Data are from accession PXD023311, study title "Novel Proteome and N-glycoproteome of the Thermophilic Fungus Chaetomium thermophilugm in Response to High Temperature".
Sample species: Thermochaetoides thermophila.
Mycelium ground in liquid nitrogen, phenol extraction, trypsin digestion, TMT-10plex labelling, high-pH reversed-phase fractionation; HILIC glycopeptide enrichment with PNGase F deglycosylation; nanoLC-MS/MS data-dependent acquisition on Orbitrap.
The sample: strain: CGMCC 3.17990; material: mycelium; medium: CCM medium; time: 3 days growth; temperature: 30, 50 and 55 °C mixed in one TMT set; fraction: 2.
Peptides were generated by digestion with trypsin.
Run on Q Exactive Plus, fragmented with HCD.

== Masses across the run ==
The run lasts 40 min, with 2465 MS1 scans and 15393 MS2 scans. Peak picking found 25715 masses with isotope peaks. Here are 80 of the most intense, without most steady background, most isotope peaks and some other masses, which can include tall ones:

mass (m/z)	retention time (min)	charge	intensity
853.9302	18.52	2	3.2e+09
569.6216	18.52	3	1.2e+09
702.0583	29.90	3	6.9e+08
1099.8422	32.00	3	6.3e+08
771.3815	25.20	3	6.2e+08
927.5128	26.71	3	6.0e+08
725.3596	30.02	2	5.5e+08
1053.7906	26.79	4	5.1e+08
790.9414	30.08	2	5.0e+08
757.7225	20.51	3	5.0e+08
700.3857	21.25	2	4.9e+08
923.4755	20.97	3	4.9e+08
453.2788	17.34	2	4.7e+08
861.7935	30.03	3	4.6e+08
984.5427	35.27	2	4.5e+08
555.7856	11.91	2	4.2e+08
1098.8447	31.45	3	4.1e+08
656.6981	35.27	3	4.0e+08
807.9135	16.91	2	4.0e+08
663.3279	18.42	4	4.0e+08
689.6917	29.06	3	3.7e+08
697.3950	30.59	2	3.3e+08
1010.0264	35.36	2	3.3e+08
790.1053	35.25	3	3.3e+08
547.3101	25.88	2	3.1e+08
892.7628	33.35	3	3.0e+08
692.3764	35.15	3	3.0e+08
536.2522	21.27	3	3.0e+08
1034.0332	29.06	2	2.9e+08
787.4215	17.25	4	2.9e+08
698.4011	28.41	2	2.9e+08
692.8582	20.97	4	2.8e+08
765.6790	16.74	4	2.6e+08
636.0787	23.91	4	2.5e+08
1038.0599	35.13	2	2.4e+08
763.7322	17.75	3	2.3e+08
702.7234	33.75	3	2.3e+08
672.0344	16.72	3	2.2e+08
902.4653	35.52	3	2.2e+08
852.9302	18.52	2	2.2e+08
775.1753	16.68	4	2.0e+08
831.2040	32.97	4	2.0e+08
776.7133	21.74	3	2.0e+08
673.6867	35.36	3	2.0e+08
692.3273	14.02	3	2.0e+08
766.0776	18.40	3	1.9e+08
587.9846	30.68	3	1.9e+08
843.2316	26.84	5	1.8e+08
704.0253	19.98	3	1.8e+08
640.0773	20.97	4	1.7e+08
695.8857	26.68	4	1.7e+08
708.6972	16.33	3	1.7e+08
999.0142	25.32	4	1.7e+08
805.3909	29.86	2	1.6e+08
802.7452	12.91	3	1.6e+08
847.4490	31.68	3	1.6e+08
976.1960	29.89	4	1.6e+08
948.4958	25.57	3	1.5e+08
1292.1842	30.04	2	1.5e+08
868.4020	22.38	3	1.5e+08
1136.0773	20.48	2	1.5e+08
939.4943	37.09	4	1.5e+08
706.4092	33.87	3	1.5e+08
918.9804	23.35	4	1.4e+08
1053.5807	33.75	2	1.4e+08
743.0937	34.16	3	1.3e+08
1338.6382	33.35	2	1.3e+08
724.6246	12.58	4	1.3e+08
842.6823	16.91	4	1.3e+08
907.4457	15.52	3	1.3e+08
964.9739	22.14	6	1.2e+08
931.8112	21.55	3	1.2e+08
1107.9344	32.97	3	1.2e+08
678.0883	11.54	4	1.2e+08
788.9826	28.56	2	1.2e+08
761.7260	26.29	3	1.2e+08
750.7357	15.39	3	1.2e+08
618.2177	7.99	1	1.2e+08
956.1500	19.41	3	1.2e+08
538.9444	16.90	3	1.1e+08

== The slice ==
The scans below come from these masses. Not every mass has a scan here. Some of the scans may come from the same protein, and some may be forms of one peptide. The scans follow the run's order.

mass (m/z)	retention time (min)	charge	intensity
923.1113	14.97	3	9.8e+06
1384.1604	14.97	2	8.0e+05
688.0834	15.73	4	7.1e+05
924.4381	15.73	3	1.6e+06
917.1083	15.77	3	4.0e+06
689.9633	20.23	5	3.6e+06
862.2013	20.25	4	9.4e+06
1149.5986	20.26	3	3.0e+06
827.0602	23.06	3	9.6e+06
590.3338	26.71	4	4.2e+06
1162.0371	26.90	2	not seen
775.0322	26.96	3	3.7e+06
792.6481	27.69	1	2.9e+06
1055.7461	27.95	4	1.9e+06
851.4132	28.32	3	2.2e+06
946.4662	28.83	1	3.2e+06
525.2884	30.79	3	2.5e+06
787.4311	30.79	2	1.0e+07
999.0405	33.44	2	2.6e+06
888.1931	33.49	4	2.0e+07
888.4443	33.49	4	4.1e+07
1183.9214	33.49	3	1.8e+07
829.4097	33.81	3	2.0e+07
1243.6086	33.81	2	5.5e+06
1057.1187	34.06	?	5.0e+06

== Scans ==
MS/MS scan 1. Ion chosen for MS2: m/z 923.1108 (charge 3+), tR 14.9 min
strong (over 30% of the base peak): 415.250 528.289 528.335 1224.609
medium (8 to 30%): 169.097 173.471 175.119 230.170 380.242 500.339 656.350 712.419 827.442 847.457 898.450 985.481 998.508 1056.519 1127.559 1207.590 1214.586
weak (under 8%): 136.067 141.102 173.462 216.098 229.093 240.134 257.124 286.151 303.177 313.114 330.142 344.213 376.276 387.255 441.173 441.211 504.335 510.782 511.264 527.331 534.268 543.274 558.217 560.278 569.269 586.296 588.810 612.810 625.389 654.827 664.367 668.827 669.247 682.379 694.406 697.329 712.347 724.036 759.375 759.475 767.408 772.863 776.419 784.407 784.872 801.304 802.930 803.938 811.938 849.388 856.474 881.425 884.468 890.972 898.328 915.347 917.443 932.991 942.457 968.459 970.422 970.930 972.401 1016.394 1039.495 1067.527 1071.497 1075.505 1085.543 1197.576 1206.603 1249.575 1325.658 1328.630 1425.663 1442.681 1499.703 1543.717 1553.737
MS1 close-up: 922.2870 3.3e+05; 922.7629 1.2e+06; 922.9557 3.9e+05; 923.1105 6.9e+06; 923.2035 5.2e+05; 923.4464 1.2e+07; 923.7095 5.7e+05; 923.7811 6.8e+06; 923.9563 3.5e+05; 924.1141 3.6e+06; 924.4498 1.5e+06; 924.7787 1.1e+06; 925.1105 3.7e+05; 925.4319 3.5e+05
Peak annotations: 175.119 [y1 +R] | 303.177 [y2 +Q] | 528.289 [y4 +PQ] | 656.350 [y5 +Q] | 784.407 [y6 +Q] | 898.450 [y7 +N] | 985.481 [y8 +S] | 1056.519 [y9 +A] | 1127.559 [y10 +A] | 1224.609 [y11 +P] | 612.810 [y11^2] | 1325.658 [y12 +T] | 1553.737 [y14 +NN] | 344.213 [b1 +(tmt)-N] | 415.250 [b2 +A] | 528.335 [b3 +L] | 625.389 [b4 +P] | 712.419 [b5 +S] | 827.442 [b6 +N(deam)] | 884.468 [b7 +G] | 998.508 [b8 +N] | 1085.543 [b9 +S] | 1214.586 [b10 +E] | 1328.630 [b11 +N] | 1442.681 [b12 +N] | 1543.717 [b13 +T] | 286.151 [y2-NH3] | 511.264 [y4-NH3] | 881.425 [y7-NH3] | 441.211 [y7-NH3^2] | 968.459 [y8-NH3] | 1039.495 [y9-NH3] | 1206.603 [y11-H2O] | 1207.590 [y11-NH3] | 694.406 [b5-H2O] | 1067.527 [b9-H2O] | 387.255 [a2] | 500.339 [a3] | 856.474 [a7] | 917.443 [prec-NH3^3] | 141.102 [int. PA-CO] | 169.097 [int. PA] | 216.098 [int. NT] | 229.093 [int. NN] | 240.134 [int. PAA] | 257.124 [int. QQ] | 330.142 [int. NNT] | 558.217 [int. PSN(deam)GNS] | 569.269 [int. PAASNQ] | 230.170 [cleaved tag]
Candidate: (tmt)-NALPSN(deam)GNSENNTPAASNQQPQQR (secure, 99%)
Source protein: FHA domain-containing protein (CTHT_0026770, G0S6M8, Chaetomium thermophilum)

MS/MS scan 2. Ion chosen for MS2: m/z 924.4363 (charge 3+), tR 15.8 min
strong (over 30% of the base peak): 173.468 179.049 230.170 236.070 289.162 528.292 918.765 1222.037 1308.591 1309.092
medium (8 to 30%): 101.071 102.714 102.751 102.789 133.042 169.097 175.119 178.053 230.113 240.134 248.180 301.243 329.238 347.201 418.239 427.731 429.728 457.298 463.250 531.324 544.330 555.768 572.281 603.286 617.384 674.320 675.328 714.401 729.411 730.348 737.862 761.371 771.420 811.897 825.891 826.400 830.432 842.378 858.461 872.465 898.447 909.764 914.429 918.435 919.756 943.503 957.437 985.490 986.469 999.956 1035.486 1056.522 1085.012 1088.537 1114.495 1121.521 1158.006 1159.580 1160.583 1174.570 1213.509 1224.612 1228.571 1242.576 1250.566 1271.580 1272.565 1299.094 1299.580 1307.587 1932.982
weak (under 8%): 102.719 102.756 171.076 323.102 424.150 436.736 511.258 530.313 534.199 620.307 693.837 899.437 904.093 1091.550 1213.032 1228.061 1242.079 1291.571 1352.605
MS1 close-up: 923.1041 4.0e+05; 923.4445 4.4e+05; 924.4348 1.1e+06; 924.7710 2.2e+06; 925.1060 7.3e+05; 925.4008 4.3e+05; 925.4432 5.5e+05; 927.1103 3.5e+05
Peak annotations: none made
Candidate: unassigned

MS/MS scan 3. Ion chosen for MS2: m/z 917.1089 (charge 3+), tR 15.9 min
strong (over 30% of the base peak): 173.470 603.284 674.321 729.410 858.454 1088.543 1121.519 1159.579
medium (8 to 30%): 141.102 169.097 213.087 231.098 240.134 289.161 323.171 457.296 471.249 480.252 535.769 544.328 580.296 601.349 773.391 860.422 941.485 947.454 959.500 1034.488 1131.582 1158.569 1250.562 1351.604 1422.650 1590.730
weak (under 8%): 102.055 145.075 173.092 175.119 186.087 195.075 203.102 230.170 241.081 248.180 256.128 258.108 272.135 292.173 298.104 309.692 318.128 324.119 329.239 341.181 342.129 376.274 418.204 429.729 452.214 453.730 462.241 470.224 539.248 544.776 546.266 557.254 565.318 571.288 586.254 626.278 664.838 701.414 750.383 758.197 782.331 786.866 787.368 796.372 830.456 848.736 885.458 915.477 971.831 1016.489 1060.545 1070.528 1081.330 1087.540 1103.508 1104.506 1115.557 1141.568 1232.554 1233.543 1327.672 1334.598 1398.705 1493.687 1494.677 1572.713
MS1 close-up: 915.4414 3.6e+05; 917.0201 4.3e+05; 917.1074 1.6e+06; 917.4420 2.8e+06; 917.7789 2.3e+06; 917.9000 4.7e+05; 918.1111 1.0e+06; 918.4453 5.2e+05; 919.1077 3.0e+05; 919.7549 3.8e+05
Peak annotations: 175.119 [y1 +R] | 289.161 [y2 +N] | 418.204 [y3 +E] | 546.266 [y4 +Q] | 603.284 [y5 +G] | 674.321 [y6 +A] | 773.391 [y7 +V] | 860.422 [y8 +S] | 947.454 [y9 +S] | 1034.488 [y10 +S] | 1121.519 [y11 +S] | 1250.562 [y12 +E] | 1351.604 [y13 +T] | 1422.650 [y14 +A] | 1493.687 [y15 +A] | 1590.730 [y16 +P] | 329.239 [b1 +(tmt)-V] | 457.296 [b2 +Q] | 544.328 [b3 +S] | 601.349 [b4 +G] | 729.410 [b5 +Q] | 858.454 [b6 +E] | 959.500 [b7 +T] | 1088.543 [b8 +E] | 1159.579 [b9 +A] | 1327.672 [b11 +PA] | 1398.705 [b12 +A] | 272.135 [y2-NH3] | 586.254 [y5-NH3] | 1232.554 [y12-H2O] | 1233.543 [y12-NH3] | 1572.713 [y16-H2O] | 786.866 [y16-H2O^2] | 941.485 [b7-H2O] | 1070.528 [b8-H2O] | 1141.568 [b9-H2O] | 701.414 [a5] | 830.456 [a6] | 1060.545 [a8] | 1131.582 [a9] | 141.102 [int. AP-CO] | 169.097 [int. AP] | 173.092 [int. AT] | 186.087 [int. GQ] | 203.102 [int. ET-CO] | 213.087 [int. ET-H2O] | 231.098 [int. ET] | 240.134 [int. APA] | 258.108 [int. QE] | 318.128 [int. TES] | 341.181 [int. PAAT] | 470.224 [int. PAATE] | 557.254 [int. PAATES] | 102.055 [E immonium] | 230.170 [cleaved tag] | 787.368 [y16-H2O^2 isotope]
Candidate: (tmt)-VQSGQETEAPAATESSSSVAGQENR (secure, 99%)
Source protein: Peptidase A1 domain-containing protein (CTHT_0050260, G0SBH2, Chaetomium thermophilum)

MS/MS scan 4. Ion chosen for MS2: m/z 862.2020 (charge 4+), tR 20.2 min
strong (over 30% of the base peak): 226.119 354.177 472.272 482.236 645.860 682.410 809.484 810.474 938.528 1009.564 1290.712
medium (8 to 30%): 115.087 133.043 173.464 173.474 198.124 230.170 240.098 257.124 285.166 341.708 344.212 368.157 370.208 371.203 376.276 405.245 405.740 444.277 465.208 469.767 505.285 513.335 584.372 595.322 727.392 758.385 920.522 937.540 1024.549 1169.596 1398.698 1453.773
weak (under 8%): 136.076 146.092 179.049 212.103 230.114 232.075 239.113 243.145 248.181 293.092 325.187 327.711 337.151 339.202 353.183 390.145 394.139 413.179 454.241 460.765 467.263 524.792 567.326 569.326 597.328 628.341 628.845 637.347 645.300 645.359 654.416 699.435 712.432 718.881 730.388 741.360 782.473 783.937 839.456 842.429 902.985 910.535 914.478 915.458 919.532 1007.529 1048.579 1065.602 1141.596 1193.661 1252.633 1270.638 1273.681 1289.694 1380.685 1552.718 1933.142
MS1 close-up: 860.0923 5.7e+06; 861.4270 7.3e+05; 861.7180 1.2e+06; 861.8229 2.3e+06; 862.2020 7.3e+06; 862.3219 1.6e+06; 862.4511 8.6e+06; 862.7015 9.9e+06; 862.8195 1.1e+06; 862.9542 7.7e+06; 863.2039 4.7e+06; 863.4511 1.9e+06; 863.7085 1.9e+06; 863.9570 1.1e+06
Peak annotations: 376.276 [y1 +K(tmt)] | 513.335 [y2 +H] | 584.372 [y3 +A] | 712.432 [y4 +Q] | 809.484 [y5 +P] | 405.245 [y5^2] | 937.540 [y6 +Q] | 1065.602 [y7 +Q] | 1193.661 [y8 +Q] | 597.328 [y8^2] | 1290.712 [y9 +P] | 645.860 [y9^2] | 1453.773 [y10 +Y] | 727.392 [y10^2] | 783.937 [y11^2 +L] | 1024.549 [y15^2] | 344.212 [b1 +(tmt)-N] | 472.272 [b2 +Q] | 569.326 [b3 +P] | 682.410 [b4 +L] | 810.474 [b5 +Q] | 938.528 [b6 +Q] | 1009.564 [b7 +A] | 1169.596 [b8 +C(cam)] | 1270.638 [b9 +T] | 1398.698 [b10 +Q] | 460.765 [y6-NH3^2] | 1048.579 [y7-NH3] | 524.792 [y7-NH3^2] | 1273.681 [y9-NH3] | 637.347 [y9-NH3^2] | 718.881 [y10-NH3^2] | 839.456 [y12-NH3^2] | 920.522 [b6-H2O] | 1252.633 [b9-H2O] | 1380.685 [b10-H2O] | 444.277 [a2] | 654.416 [a4] | 782.473 [a5] | 910.535 [a6] | 1141.596 [a8] | 198.124 [int. QP-CO] | 212.103 [int. TQ-H2O] | 226.119 [int. QP] | 230.114 [int. TQ] | 232.075 [int. AC(cam)] | 257.124 [int. QQ] | 339.202 [int. QPL] | 354.177 [int. QPQ] | 370.208 [int. LQQ] | 390.145 [int. C(cam)TQ] | 467.263 [int. QPLQ] | 482.236 [int. QPQQ] | 595.322 [int. PQQQL] | 758.385 [int. PQQQLY] | 133.043 [C(cam) immonium] | 136.076 [Y immonium] | 230.170 [cleaved tag]
Candidate: (tmt)-NQPLQQAC(cam)TQPQQQLYPQQQPQAHK(tmt) (secure, 99%)
Source protein: Cryptic loci regulator 2 N-terminal domain-containing protein (CTHT_0034380, G0S668, Chaetomium thermophilum)

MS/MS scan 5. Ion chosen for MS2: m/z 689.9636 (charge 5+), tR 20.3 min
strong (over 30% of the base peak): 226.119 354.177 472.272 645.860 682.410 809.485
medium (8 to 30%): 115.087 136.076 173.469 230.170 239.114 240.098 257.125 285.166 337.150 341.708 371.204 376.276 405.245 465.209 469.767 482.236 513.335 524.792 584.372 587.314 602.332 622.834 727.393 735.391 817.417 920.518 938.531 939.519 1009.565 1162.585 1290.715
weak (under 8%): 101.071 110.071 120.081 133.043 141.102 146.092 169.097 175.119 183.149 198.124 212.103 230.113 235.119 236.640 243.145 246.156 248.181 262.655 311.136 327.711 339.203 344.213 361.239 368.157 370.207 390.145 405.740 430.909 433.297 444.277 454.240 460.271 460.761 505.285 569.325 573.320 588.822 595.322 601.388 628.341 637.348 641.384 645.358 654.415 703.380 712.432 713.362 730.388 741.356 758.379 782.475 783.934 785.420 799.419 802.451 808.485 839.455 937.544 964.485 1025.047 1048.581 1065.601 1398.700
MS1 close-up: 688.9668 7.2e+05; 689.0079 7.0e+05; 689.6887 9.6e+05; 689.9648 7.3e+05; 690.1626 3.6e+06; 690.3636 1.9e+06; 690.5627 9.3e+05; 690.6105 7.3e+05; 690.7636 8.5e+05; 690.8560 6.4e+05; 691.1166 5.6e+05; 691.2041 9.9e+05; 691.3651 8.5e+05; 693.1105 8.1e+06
The same neutral mass as scan 4, at another charge and at about the same time. Shared peaks include scan 4's y5, y5^2, y6, y7, y9, y9^2, y10^2 and y11^2.
Peak annotations: 376.276 [y1 +K(tmt)] | 513.335 [y2 +H] | 584.372 [y3 +A] | 712.432 [y4 +Q] | 809.485 [y5 +P] | 405.245 [y5^2] | 937.544 [y6 +Q] | 1065.601 [y7 +Q] | 1290.715 [y9 +PQ] | 645.860 [y9^2] | 430.909 [y9^3] | 727.393 [y10^2 +Y] | 783.934 [y11^2 +L] | 344.213 [b1 +(tmt)-N] | 472.272 [b2 +Q] | 569.325 [b3 +P] | 682.410 [b4 +L] | 938.531 [b6 +QQ] | 1009.565 [b7 +A] | 1398.700 [b10 +C(cam)TQ] | 460.761 [y6-NH3^2] | 1048.581 [y7-NH3] | 524.792 [y7-NH3^2] | 588.822 [y8-NH3^2] | 637.348 [y9-NH3^2] | 839.455 [y12-NH3^2] | 920.518 [b6-H2O] | 444.277 [a2] | 654.415 [a4] | 198.124 [int. QP-CO] | 212.103 [int. TQ-H2O] | 226.119 [int. QP] | 230.113 [int. TQ] | 257.125 [int. QQ] | 339.203 [int. QPL] | 354.177 [int. QPQ] | 370.207 [int. LQQ] | 390.145 [int. C(cam)TQ] | 482.236 [int. QPQQ] | 595.322 [int. PQQQL] | 758.379 [int. PQQQLY] | 101.071 [Q immonium] | 110.071 [H immonium] | 133.043 [C(cam) immonium] | 136.076 [Y immonium] | 230.170 [cleaved tag]
Candidate: (tmt)-NQPLQQAC(cam)TQPQQQLYPQQQPQAHK(tmt) (secure, 99%)
Source protein: Cryptic loci regulator 2 N-terminal domain-containing protein (CTHT_0034380, G0S668, Chaetomium thermophilum)

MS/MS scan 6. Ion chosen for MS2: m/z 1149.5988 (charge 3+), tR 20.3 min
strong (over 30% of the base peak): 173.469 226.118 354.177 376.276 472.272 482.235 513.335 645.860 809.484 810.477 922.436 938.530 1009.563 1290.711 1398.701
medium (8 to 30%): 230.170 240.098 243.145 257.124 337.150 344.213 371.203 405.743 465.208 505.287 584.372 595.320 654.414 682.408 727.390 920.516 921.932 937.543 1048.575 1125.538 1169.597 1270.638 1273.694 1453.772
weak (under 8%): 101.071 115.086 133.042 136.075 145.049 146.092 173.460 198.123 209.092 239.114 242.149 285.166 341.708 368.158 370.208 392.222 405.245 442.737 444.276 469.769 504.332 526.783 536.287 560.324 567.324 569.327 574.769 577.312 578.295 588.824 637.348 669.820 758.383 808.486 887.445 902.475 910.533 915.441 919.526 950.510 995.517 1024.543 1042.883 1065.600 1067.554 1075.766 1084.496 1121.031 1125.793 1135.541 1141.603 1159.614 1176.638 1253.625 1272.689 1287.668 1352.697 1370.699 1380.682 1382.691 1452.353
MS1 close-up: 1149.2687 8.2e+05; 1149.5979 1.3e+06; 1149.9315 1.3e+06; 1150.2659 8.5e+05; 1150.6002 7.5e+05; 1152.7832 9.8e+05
Peak annotations: 376.276 [y1 +K(tmt)] | 513.335 [y2 +H] | 584.372 [y3 +A] | 809.484 [y5 +PQ] | 405.245 [y5^2] | 937.543 [y6 +Q] | 1065.600 [y7 +Q] | 1290.711 [y9 +PQ] | 645.860 [y9^2] | 1453.772 [y10 +Y] | 727.390 [y10^2] | 1024.543 [y15^2] | 1382.691 [y21^2] | 344.213 [b1 +(tmt)-N] | 472.272 [b2 +Q] | 569.327 [b3 +P] | 682.408 [b4 +L] | 938.530 [b6 +QQ] | 1009.563 [b7 +A] | 1169.597 [b8 +C(cam)] | 1270.638 [b9 +T] | 1398.701 [b10 +Q] | 1048.575 [y7-NH3] | 1176.638 [y8-NH3] | 588.824 [y8-NH3^2] | 1273.694 [y9-NH3] | 637.348 [y9-NH3^2] | 920.516 [b6-H2O] | 1253.625 [b9-NH3] | 1380.682 [b10-H2O] | 444.276 [a2] | 654.414 [a4] | 910.533 [a6] | 1141.603 [a8] | 1370.699 [a10] | 198.123 [int. QP-CO] | 226.118 [int. QP] | 242.149 [int. LQ] | 257.124 [int. QQ] | 354.177 [int. QPQ] | 370.208 [int. LQQ] | 482.235 [int. QPQQ] | 595.320 [int. PQQQL] | 758.383 [int. PQQQLY] | 101.071 [Q immonium] | 133.042 [C(cam) immonium] | 136.075 [Y immonium] | 230.170 [cleaved tag] | 405.743 [y5^2 isotope]
Candidate: (tmt)-NQPLQQAC(cam)TQPQQQLYPQQQPQAHK(tmt) via the M+1 peak (secure, 99%)
Source protein: Cryptic loci regulator 2 N-terminal domain-containing protein (CTHT_0034380, G0S668, Chaetomium thermophilum)

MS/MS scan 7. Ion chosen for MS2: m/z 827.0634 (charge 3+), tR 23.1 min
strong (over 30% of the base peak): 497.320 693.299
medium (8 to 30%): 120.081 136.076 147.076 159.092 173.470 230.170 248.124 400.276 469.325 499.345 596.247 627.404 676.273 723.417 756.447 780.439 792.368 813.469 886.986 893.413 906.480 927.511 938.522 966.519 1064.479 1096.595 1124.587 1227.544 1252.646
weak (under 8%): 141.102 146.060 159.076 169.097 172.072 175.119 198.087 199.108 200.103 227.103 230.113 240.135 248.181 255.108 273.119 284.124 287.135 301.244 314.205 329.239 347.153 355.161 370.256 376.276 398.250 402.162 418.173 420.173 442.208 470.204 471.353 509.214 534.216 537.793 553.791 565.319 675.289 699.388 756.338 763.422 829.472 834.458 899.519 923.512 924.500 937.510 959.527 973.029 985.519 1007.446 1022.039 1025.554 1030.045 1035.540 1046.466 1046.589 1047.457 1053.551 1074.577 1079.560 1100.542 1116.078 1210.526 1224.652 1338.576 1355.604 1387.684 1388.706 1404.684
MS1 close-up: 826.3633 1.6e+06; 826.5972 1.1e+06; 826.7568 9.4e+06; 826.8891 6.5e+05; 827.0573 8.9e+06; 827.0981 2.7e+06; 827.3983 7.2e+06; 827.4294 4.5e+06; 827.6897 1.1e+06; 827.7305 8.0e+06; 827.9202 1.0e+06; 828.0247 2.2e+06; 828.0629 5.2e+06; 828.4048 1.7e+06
Peak annotations: 175.119 [y1 +R] | 509.214 [y4 +SC(cam)S] | 255.108 [y4^2] | 596.247 [y5 +S] | 693.299 [y6 +P] | 347.153 [y6^2] | 792.368 [y7 +V] | 893.413 [y8 +T] | 1064.479 [y10 +GN] | 1227.544 [y11 +Y] | 1355.604 [y12 +Q] | 398.250 [b4] | 497.320 [b5 +V] | 723.417 [b7 +PE] | 780.439 [b8 +G] | 966.519 [b9 +W] | 1053.551 [b10 +S] | 1124.587 [b11 +A] | 1252.646 [b12 +Q] | 675.289 [y6-H2O] | 676.273 [y6-NH3] | 1046.466 [y10-H2O] | 1047.457 [y10-NH3] | 1210.526 [y11-NH3] | 1338.576 [y12-NH3] | 1035.540 [b10-H2O] | 553.791 [b11-H2O^2] | 370.256 [a4] | 469.325 [a5] | 938.522 [a9] | 1025.554 [a10] | 1096.595 [a11] | 1224.652 [a12] | 159.076 [int. SA] | 172.072 [int. GN] | 199.108 [int. PE-CO] | 200.103 [int. AQ] | 227.103 [int. PE] | 273.119 [int. GNT] | 284.124 [int. PEG] | 287.135 [int. SAQ] | 470.204 [int. PEGW] | 136.076 [Y immonium] | 159.092 [W immonium]
Candidate: RAGIVPEGWSAQYGNTVPSSC(cam)SR (secure, 99%)
Source protein: Glucoamylase (CTHT_0002240, G0RZA2, Chaetomium thermophilum)

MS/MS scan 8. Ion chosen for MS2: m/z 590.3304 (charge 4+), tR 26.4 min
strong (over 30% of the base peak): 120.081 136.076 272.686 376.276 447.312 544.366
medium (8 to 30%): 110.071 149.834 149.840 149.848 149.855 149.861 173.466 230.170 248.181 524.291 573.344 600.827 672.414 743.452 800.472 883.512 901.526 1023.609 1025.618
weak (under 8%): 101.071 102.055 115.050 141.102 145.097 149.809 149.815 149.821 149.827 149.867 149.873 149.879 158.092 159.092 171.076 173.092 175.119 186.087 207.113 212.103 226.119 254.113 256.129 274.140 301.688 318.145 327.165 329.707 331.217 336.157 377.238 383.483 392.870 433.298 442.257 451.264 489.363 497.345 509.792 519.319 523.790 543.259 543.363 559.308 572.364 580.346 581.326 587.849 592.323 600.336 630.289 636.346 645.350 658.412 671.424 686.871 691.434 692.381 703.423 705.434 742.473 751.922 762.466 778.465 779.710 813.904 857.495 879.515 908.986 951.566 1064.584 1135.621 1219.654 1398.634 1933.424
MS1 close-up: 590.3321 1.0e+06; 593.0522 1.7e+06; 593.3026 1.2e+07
Peak annotations: 376.276 [y1 +K(tmt)] | 447.312 [y2 +A] | 544.366 [y3 +P] | 272.686 [y3^2] | 691.434 [y4 +F] | 778.465 [y5 +S] | 879.515 [y6 +T] | 331.217 [b1 +(tmt)-T] | 573.344 [b3 +LQ(deam)] | 672.414 [b4 +V] | 743.452 [b5 +A] | 800.472 [b6 +G] | 901.526 [b7 +T] | 1064.584 [b8 +Y] | 1135.621 [b9 +A] | 883.512 [b7-H2O] | 145.097 [int. AT-CO] | 173.092 [int. AT] | 256.129 [int. TAT-H2O] | 274.140 [int. TAT] | 318.145 [int. TYA-H2O] | 336.157 [int. TYA] | 120.081 [F immonium] | 136.076 [Y immonium] | 230.170 [cleaved tag]
Candidate: (tmt)-TLQ(deam)VAGTYATATATSFPAK(tmt) (secure, 98%)
Source protein: Glucoamylase (CTHT_0002240, G0RZA2, Chaetomium thermophilum)

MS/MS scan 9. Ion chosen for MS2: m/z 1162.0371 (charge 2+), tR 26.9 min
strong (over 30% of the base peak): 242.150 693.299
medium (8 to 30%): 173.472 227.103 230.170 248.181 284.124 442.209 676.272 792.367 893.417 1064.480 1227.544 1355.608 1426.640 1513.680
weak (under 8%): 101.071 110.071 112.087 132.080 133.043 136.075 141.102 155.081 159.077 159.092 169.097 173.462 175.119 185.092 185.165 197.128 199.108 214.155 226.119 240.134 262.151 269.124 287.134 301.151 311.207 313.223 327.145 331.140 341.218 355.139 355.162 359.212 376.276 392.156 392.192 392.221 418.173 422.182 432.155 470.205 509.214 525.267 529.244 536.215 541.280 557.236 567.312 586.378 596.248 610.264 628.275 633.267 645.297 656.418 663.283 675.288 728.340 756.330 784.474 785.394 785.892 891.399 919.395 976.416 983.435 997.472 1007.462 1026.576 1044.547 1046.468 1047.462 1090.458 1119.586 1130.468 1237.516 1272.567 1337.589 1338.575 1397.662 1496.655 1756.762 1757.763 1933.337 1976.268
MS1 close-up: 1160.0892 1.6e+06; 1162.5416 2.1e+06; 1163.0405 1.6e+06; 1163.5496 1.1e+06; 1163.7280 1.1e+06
Compared with scan 7, this peptide measures about 156.11 Da lighter. Shared peaks include that scan's y4, y5, y6, y7, y8, y10, y11 and y12. Shifted by that mass: that scan's b5 to 341.218 (b4 here), b7 to 567.312 (b6 here).
Peak annotations: 175.119 [y1 +R] | 262.151 [y2 +S] | 422.182 [y3 +C(cam)] | 509.214 [y4 +S] | 596.248 [y5 +S] | 693.299 [y6 +P] | 792.367 [y7 +V] | 893.417 [y8 +T] | 1007.462 [y9 +N] | 1064.480 [y10 +G] | 1227.544 [y11 +Y] | 1355.608 [y12 +Q] | 1426.640 [y13 +A] | 1513.680 [y14 +S] | 1756.762 [y16 +GW] | 242.150 [b3 +AGI] | 341.218 [b4 +V] | 567.312 [b6 +PE] | 675.288 [y6-H2O] | 676.272 [y6-NH3] | 1046.468 [y10-H2O] | 1047.462 [y10-NH3] | 1337.589 [y12-H2O] | 1338.575 [y12-NH3] | 1496.655 [y14-NH3] | 101.071 [a2] | 214.155 [a3] | 313.223 [a4] | 159.077 [int. SA] | 185.092 [int. PS] | 197.128 [int. VP] | 199.108 [int. PE-CO] | 227.103 [int. PE] | 269.124 [int. SAQ-H2O] | 284.124 [int. PEG] | 287.134 [int. SAQ] | 331.140 [int. GWS] | 432.155 [int. PSSC(cam)] | 470.205 [int. PEGW] | 557.236 [int. PEGWS] | 628.275 [int. PEGWSA] | 112.087 [R-NH3 immonium] | 133.043 [C(cam) immonium] | 136.075 [Y immonium] | 159.092 [W immonium] | 1757.763 [y16 isotope]
Candidate: AGIVPEGWSAQYGNTVPSSC(cam)SR (secure, 99%)
Source protein: Glucoamylase (CTHT_0002240, G0RZA2, Chaetomium thermophilum)

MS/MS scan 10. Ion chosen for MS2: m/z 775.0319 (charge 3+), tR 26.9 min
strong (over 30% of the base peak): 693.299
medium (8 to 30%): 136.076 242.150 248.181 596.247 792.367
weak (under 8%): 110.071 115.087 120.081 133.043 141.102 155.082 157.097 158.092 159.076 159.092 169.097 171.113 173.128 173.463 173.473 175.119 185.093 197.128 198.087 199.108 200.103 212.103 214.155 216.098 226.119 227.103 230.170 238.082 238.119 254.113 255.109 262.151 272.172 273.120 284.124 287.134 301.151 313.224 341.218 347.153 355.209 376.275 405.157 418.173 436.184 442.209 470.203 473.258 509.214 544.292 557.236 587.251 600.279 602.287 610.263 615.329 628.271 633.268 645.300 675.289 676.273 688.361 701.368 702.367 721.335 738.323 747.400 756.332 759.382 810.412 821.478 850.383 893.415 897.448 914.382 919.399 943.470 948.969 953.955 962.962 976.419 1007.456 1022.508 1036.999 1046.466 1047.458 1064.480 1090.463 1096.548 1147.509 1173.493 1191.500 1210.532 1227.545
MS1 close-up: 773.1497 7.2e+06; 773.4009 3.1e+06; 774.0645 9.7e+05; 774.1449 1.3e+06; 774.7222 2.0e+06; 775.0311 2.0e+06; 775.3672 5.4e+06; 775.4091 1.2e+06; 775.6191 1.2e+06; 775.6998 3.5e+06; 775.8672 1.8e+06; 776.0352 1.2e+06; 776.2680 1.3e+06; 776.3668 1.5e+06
Same neutral mass as scan 9, at another charge and at about the same time. Recurring here: scan 9's y4, y5, y6, y7, y8, y9, y10 and y11.
Peak annotations: 175.119 [y1 +R] | 262.151 [y2 +S] | 509.214 [y4 +SC(cam)] | 255.109 [y4^2] | 596.247 [y5 +S] | 693.299 [y6 +P] | 347.153 [y6^2] | 792.367 [y7 +V] | 893.415 [y8 +T] | 1007.456 [y9 +N] | 1064.480 [y10 +G] | 1227.545 [y11 +Y] | 850.383 [y15^2] | 242.150 [b3 +AGI] | 341.218 [b4 +V] | 810.412 [b8] | 897.448 [b9 +S] | 1096.548 [b11 +AQ] | 158.092 [y1-NH3] | 405.157 [y3-NH3] | 675.289 [y6-H2O] | 676.273 [y6-NH3] | 1046.466 [y10-H2O] | 1047.458 [y10-NH3] | 214.155 [a3] | 313.224 [a4] | 157.097 [int. PS-CO] | 159.076 [int. SA] | 171.113 [int. GI] | 185.093 [int. PS] | 197.128 [int. VP] | 198.087 [int. NT-H2O] | 199.108 [int. PE-CO] | 200.103 [int. AQ] | 216.098 [int. NT] | 227.103 [int. PE] | 273.120 [int. GNT] | 284.124 [int. PEG] | 287.134 [int. SAQ] | 436.184 [int. YGNT] | 470.203 [int. PEGW] | 557.236 [int. PEGWS] | 628.271 [int. PEGWSA] | 133.043 [C(cam) immonium] | 136.076 [Y immonium] | 159.092 [W immonium]
Candidate: AGIVPEGWSAQYGNTVPSSC(cam)SR (secure, 99%)
Source protein: Glucoamylase (CTHT_0002240, G0RZA2, Chaetomium thermophilum)

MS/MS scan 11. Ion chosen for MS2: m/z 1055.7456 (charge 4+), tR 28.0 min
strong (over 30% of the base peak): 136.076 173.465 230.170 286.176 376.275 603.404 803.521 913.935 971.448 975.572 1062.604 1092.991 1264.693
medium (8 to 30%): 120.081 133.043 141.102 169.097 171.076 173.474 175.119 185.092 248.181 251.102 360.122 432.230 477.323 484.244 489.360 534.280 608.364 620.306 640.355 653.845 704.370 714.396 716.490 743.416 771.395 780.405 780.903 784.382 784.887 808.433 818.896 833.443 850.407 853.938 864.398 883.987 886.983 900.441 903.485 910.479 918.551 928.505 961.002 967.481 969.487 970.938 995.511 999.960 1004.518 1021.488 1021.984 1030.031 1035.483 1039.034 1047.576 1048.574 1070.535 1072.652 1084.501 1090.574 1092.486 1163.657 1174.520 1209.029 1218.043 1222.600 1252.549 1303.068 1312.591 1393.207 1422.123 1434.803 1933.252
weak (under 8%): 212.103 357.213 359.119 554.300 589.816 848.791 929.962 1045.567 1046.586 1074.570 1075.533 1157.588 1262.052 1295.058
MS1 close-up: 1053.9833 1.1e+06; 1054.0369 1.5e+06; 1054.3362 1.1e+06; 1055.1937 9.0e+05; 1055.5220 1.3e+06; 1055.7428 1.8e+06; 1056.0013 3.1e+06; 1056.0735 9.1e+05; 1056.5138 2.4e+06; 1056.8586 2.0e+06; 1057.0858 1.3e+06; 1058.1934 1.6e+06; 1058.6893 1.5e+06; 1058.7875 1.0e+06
Peak annotations: none made
Candidate: unidentified

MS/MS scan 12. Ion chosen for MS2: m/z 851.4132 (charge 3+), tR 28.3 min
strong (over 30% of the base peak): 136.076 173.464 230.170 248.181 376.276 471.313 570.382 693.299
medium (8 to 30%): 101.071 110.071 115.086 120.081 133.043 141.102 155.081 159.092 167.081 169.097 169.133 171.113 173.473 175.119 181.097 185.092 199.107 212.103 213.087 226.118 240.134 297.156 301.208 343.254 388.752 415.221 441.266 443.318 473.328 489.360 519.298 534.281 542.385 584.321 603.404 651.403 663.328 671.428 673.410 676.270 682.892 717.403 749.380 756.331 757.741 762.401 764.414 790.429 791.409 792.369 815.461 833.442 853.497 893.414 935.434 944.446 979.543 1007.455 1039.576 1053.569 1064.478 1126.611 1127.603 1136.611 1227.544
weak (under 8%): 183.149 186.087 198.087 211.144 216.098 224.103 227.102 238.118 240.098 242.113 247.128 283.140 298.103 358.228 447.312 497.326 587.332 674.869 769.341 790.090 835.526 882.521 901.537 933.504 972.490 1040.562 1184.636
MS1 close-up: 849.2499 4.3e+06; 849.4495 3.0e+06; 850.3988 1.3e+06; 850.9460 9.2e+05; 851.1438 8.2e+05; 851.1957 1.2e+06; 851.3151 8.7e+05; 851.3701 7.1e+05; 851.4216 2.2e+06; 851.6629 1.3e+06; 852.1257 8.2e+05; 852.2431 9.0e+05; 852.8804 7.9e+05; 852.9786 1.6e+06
Against scan 10, this peptide measures about 229.14 Da heavier. The peaks in common include scan 10's y1, y6, y7, y8, y9, y10 and y11. Moved by the same mass: scan 10's b8 to 1039.576, b9 to 1126.611.
Peak annotations: 175.119 [y1 +R] | 693.299 [y6] | 792.369 [y7 +V] | 893.414 [y8 +T] | 1007.455 [y9 +N] | 1064.478 [y10 +G] | 1227.544 [y11 +Y] | 301.208 [b1 +(tmt)-A] | 358.228 [b2 +G] | 471.313 [b3 +I] | 570.382 [b4 +V] | 853.497 [b7 +PEG] | 1039.576 [b8 +W] | 1126.611 [b9 +S] | 676.270 [y6-NH3] | 443.318 [a3] | 542.385 [a4] | 101.071 [Q immonium] | 133.043 [C(cam) immonium] | 136.076 [Y immonium] | 159.092 [W immonium] | 230.170 [cleaved tag]
Candidate: (tmt)-AGIVPEGWSAQYGNTVPSSC(cam)SR (probable, 90%)
Source protein: Glucoamylase (CTHT_0002240, G0RZA2, Chaetomium thermophilum)

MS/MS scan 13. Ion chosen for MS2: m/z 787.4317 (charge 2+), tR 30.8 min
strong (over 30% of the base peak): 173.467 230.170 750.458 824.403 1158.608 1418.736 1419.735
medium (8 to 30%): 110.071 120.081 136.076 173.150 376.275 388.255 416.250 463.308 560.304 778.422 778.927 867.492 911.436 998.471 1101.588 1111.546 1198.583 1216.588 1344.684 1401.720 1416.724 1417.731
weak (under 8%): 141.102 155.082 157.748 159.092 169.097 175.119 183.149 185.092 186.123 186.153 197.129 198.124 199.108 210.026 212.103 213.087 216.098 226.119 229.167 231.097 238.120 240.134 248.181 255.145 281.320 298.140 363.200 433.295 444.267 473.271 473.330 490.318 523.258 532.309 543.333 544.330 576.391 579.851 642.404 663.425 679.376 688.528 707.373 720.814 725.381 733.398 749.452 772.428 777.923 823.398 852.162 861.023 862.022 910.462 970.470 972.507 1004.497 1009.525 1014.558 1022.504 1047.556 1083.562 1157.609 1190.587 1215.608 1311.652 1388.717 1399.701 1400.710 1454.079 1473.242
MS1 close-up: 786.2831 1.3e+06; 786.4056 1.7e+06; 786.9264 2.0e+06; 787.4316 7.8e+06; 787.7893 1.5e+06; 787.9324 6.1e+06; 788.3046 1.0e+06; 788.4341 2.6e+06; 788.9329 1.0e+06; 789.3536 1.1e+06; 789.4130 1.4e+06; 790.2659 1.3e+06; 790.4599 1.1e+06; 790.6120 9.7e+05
Peak annotations: 376.275 [y1 +K(tmt)] | 463.308 [y2 +S] | 576.391 [y3 +L] | 663.425 [y4 +S] | 750.458 [y5 +S] | 416.250 [b1 +(tmt)-W] | 473.271 [b2 +G] | 560.304 [b3 +S] | 707.373 [b4 +F] | 388.255 [a1] | 532.309 [a3] | 679.376 [a4] | 120.081 [F immonium] | 159.092 [W immonium] | 230.170 [cleaved tag]
Candidate: (tmt)-WGSFN(deam)SSLSK(tmt) via the M+2 peak (probable, 90%)
Source protein: Peptidase A1 domain-containing protein (CTHT_0050260, G0SBH2, Chaetomium thermophilum)

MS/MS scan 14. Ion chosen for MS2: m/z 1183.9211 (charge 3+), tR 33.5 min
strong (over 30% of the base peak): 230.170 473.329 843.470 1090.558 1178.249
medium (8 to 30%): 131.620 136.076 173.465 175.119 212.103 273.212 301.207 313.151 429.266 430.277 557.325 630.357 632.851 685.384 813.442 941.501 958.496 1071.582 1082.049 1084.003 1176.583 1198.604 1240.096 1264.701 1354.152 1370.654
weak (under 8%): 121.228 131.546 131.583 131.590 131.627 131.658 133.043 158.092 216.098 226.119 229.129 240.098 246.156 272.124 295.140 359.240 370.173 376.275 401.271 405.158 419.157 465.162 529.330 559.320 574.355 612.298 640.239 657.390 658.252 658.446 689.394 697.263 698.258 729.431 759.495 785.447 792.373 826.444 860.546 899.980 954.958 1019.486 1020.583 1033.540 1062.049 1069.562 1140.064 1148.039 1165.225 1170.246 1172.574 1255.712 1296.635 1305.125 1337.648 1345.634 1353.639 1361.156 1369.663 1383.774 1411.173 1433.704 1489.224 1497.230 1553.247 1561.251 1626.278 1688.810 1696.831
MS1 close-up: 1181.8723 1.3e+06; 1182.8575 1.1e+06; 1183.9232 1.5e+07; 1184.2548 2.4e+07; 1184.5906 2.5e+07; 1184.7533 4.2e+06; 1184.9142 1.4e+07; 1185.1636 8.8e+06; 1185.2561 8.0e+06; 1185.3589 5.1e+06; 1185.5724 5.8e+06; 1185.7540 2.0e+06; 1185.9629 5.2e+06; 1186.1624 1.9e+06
Peak annotations: 175.119 [y1 +R] | 246.156 [y2 +A] | 359.240 [y3 +L] | 430.277 [y4 +A] | 559.320 [y5 +E] | 630.357 [y6 +A] | 729.431 [y7 +V] | 843.470 [y8 +N] | 958.496 [y9 +D] | 1071.582 [y10 +L] | 1255.712 [y12 +AL] | 1383.774 [y13 +Q] | 1033.540 [y19^2] | 1062.049 [y20^2 +G] | 1090.558 [y21^2 +G] | 1176.583 [y23^2 +GD] | 1305.125 [y25^2 +QE] | 1497.230 [y28^2 +QQQ] | 1561.251 [y29^2 +Q] | 301.207 [b1 +(tmt)-A] | 429.266 [b2 +Q] | 557.325 [b3 +Q] | 685.384 [b4 +Q] | 813.442 [b5 +Q] | 941.501 [b6 +Q] | 1069.562 [b7 +Q] | 1198.604 [b8 +E] | 1370.654 [b10 +GD] | 954.958 [b16^2] | 1019.486 [b17^2 +E] | 1084.003 [b18^2 +E] | 1148.039 [b19^2 +Q] | 1240.096 [b21^2 +AL] | 1296.635 [b22^2 +L] | 1354.152 [b23^2 +D] | 1411.173 [b24^2 +N] | 158.092 [y1-NH3] | 229.129 [y2-NH3] | 826.444 [y8-NH3] | 1082.049 [y21-NH3^2] | 1345.634 [b23-NH3^2] | 273.212 [a1] | 401.271 [a2] | 529.330 [a3] | 657.390 [a4] | 785.447 [a5] | 1178.249 [prec-NH3^3] | 212.103 [int. GGP] | 272.124 [int. AEA] | 230.170 [cleaved tag]
Candidate: (tmt)-AQQQQQQEGDGGPGNREEQALLDNVAEALAR (secure, 99%)
Source protein: Acyltransferase-like protein (CTHT_0068410, G0SH23, Chaetomium thermophilum)

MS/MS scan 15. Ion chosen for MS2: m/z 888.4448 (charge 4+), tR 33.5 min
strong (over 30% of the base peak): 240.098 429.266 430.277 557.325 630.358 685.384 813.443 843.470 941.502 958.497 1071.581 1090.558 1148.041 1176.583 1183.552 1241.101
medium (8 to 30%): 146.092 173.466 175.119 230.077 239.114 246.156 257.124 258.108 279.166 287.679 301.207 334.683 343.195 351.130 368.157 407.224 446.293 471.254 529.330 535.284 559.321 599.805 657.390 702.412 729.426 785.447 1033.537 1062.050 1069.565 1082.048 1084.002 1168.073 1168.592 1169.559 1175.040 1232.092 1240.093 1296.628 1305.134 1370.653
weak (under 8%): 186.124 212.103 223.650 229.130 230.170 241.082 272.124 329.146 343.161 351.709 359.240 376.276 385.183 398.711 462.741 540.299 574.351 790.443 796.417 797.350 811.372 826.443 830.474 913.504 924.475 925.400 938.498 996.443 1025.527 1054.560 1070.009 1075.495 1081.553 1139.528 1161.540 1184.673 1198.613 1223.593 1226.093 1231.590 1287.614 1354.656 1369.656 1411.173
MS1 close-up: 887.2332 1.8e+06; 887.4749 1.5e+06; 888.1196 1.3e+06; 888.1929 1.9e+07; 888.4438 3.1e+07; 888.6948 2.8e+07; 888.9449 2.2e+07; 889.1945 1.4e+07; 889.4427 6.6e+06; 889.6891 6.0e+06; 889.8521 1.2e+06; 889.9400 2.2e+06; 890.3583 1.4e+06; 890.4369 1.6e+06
Peak annotations: 175.119 [y1 +R] | 246.156 [y2 +A] | 359.240 [y3 +L] | 430.277 [y4 +A] | 559.321 [y5 +E] | 630.358 [y6 +A] | 729.426 [y7 +V] | 843.470 [y8 +N] | 958.497 [y9 +D] | 1071.581 [y10 +L] | 1184.673 [y11 +L] | 1033.537 [y19^2] | 1062.050 [y20^2 +G] | 1090.558 [y21^2 +G] | 1176.583 [y23^2 +GD] | 1241.101 [y24^2 +E] | 1305.134 [y25^2 +Q] | 301.207 [b1 +(tmt)-A] | 429.266 [b2 +Q] | 557.325 [b3 +Q] | 685.384 [b4 +Q] | 813.443 [b5 +Q] | 941.502 [b6 +Q] | 1069.565 [b7 +Q] | 1198.613 [b8 +E] | 1370.653 [b10 +GD] | 1084.002 [b18^2] | 1148.041 [b19^2 +Q] | 1183.552 [b20^2 +A] | 1240.093 [b21^2 +L] | 1296.628 [b22^2 +L] | 1411.173 [b24^2 +DN] | 229.130 [y2-NH3] | 826.443 [y8-NH3] | 1054.560 [y10-NH3] | 1081.553 [y21-H2O^2] | 1082.048 [y21-NH3^2] | 1168.073 [y23-NH3^2] | 1232.092 [y24-H2O^2] | 540.299 [b3-NH3] | 796.417 [b5-NH3] | 924.475 [b6-NH3] | 1075.495 [b18-NH3^2] | 1139.528 [b19-NH3^2] | 1175.040 [b20-NH3^2] | 1231.590 [b21-NH3^2] | 529.330 [a3] | 657.390 [a4] | 785.447 [a5] | 913.504 [a6] | 212.103 [int. GGP] | 230.077 [int. DN] | 240.098 [int. QE-H2O] | 257.124 [int. QQ] | 258.108 [int. QE] | 272.124 [int. AEA] | 329.146 [int. EQA] | 343.161 [int. LDN] | 385.183 [int. QQQ] | 230.170 [cleaved tag]
Candidate: (tmt)-AQQQQQQEGDGGPGNREEQALLDNVAEALAR via the M+1 peak (secure, 99%)
Source protein: Acyltransferase-like protein (CTHT_0068410, G0SH23, Chaetomium thermophilum)

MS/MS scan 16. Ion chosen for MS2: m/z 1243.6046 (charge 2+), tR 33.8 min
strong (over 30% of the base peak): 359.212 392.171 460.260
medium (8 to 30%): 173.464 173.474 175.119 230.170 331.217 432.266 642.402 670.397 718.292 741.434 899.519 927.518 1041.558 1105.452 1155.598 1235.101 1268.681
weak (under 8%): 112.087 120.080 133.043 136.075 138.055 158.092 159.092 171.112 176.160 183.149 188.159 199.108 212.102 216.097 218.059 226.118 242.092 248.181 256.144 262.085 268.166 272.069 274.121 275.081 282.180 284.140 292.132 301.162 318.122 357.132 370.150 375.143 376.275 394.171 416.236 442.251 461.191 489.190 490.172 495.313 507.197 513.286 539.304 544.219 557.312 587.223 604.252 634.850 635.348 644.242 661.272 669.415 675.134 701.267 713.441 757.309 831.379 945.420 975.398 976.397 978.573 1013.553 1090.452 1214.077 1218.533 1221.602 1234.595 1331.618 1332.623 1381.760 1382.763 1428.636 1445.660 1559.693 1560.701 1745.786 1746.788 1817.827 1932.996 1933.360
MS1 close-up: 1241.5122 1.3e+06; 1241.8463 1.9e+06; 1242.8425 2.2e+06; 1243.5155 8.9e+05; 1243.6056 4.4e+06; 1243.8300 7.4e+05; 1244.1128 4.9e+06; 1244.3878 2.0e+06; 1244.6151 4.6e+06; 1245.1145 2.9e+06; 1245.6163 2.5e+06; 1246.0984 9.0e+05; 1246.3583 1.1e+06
Peak annotations: 175.119 [y1 +R] | 392.171 [y3 +GC(cam)] | 507.197 [y4 +N(deam)] | 604.252 [y5 +P] | 661.272 [y6 +G] | 718.292 [y7 +G] | 831.379 [y8 +I] | 945.420 [y9 +N] | 1105.452 [y10 +C(cam)] | 1218.533 [y11 +L] | 1331.618 [y12 +L] | 1445.660 [y13 +N] | 1559.693 [y14 +N] | 1745.786 [y15 +W] | 359.212 [b1 +(tmt)-E] | 460.260 [b2 +T] | 557.312 [b3 +P] | 670.397 [b4 +I] | 741.434 [b5 +A] | 927.518 [b6 +W] | 1041.558 [b7 +N] | 1155.598 [b8 +N] | 1268.681 [b9 +L] | 1381.760 [b10 +L] | 158.092 [y1-NH3] | 318.122 [y2-NH3] | 375.143 [y3-NH3] | 489.190 [y4-H2O] | 490.172 [y4-NH3] | 587.223 [y5-NH3] | 644.242 [y6-NH3] | 701.267 [y7-NH3] | 1428.636 [y13-NH3] | 442.251 [b2-H2O] | 539.304 [b3-H2O] | 331.217 [a1] | 432.266 [a2] | 642.402 [a4] | 713.441 [a5] | 899.519 [a6] | 1234.595 [prec-H2O^2] | 1235.101 [prec-NH3^2] | 171.112 [int. IG] | 199.108 [int. TP] | 212.102 [int. GGP] | 218.059 [int. GC(cam)] | 274.121 [int. LC(cam)] | 275.081 [int. C(cam)N] | 282.180 [int. PIA] | 112.087 [R-NH3 immonium] | 133.043 [C(cam) immonium] | 159.092 [W immonium] | 230.170 [cleaved tag] | 1332.623 [y12 isotope] | 1382.763 [b10 isotope] | 1560.701 [y14 isotope] | 1746.788 [y15 isotope]
Candidate: (tmt)-ETPIAWNNLLC(cam)NIGGPN(deam)GC(cam)R (secure, 99%)
Source protein: Glucoamylase (CTHT_0002240, G0RZA2, Chaetomium thermophilum)

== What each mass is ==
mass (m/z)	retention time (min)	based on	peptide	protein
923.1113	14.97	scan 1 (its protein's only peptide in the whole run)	(tmt)-NALPSN(deam)GNSENNTPAASNQQPQQR	FHA domain-containing protein (G0S6M8) (rests on one peptide)
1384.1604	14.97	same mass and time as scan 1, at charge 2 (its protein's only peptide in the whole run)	(tmt)-NALPSN(deam)GNSENNTPAASNQQPQQR	FHA domain-containing protein (G0S6M8) (rests on one peptide)
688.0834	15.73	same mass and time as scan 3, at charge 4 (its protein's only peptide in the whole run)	(tmt)-VQSGQETEAPAATESSSSVAGQENR	Peptidase A1 domain-containing protein (G0SBH2) (rests on one peptide)
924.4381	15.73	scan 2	unknown	-
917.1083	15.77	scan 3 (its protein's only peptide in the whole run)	(tmt)-VQSGQETEAPAATESSSSVAGQENR	Peptidase A1 domain-containing protein (G0SBH2) (rests on one peptide)
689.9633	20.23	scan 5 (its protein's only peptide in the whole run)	(tmt)-NQPLQQAC(cam)TQPQQQLYPQQQPQAHK(tmt)	Cryptic loci regulator 2 N-terminal domain-containing protein (G0S668) (rests on one peptide)
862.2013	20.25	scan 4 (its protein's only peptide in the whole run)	(tmt)-NQPLQQAC(cam)TQPQQQLYPQQQPQAHK(tmt)	Cryptic loci regulator 2 N-terminal domain-containing protein (G0S668) (rests on one peptide)
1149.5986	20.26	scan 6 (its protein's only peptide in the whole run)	(tmt)-NQPLQQAC(cam)TQPQQQLYPQQQPQAHK(tmt) via the M+1 peak	Cryptic loci regulator 2 N-terminal domain-containing protein (G0S668) (rests on one peptide)
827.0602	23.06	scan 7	RAGIVPEGWSAQYGNTVPSSC(cam)SR	Glucoamylase (G0RZA2)
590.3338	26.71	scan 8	(tmt)-TLQ(deam)VAGTYATATATSFPAK(tmt)	Glucoamylase (G0RZA2)
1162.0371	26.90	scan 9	AGIVPEGWSAQYGNTVPSSC(cam)SR	Glucoamylase (G0RZA2)
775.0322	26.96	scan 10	AGIVPEGWSAQYGNTVPSSC(cam)SR	Glucoamylase (G0RZA2)
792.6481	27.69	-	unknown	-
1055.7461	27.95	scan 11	unknown	-
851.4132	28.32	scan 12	(tmt)-AGIVPEGWSAQYGNTVPSSC(cam)SR	Glucoamylase (G0RZA2)
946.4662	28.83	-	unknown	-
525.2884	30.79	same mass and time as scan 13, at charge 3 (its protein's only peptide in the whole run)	(tmt)-WGSFN(deam)SSLSK(tmt) via the M+2 peak	Peptidase A1 domain-containing protein (G0SBH2) (rests on one peptide)
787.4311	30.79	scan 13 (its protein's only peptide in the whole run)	(tmt)-WGSFN(deam)SSLSK(tmt) via the M+2 peak	Peptidase A1 domain-containing protein (G0SBH2) (rests on one peptide)
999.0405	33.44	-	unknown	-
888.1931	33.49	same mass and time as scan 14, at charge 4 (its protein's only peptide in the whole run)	(tmt)-AQQQQQQEGDGGPGNREEQALLDNVAEALAR	Acyltransferase-like protein (G0SH23) (rests on one peptide)
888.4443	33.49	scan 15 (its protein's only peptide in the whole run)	(tmt)-AQQQQQQEGDGGPGNREEQALLDNVAEALAR via the M+1 peak	Acyltransferase-like protein (G0SH23) (rests on one peptide)
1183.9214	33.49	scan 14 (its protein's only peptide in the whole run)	(tmt)-AQQQQQQEGDGGPGNREEQALLDNVAEALAR	Acyltransferase-like protein (G0SH23) (rests on one peptide)
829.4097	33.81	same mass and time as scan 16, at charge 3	(tmt)-ETPIAWNNLLC(cam)NIGGPN(deam)GC(cam)R	Glucoamylase (G0RZA2)
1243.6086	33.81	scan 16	(tmt)-ETPIAWNNLLC(cam)NIGGPN(deam)GC(cam)R	Glucoamylase (G0RZA2)
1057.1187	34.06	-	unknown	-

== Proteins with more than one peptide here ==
- Scans 3 and 13: 2 peptides of Peptidase A1 domain-containing protein (CTHT_0050260, G0SBH2, Chaetomium thermophilum). These scans cover residues 105-114 and 530-554 of its 558 residues.
- Scans 7, 8, 9, 10, 12 and 16: 4 peptides of Glucoamylase (CTHT_0002240, G0RZA2, Chaetomium thermophilum). These scans cover residues 75-94 and 500-541 of its 667 residues.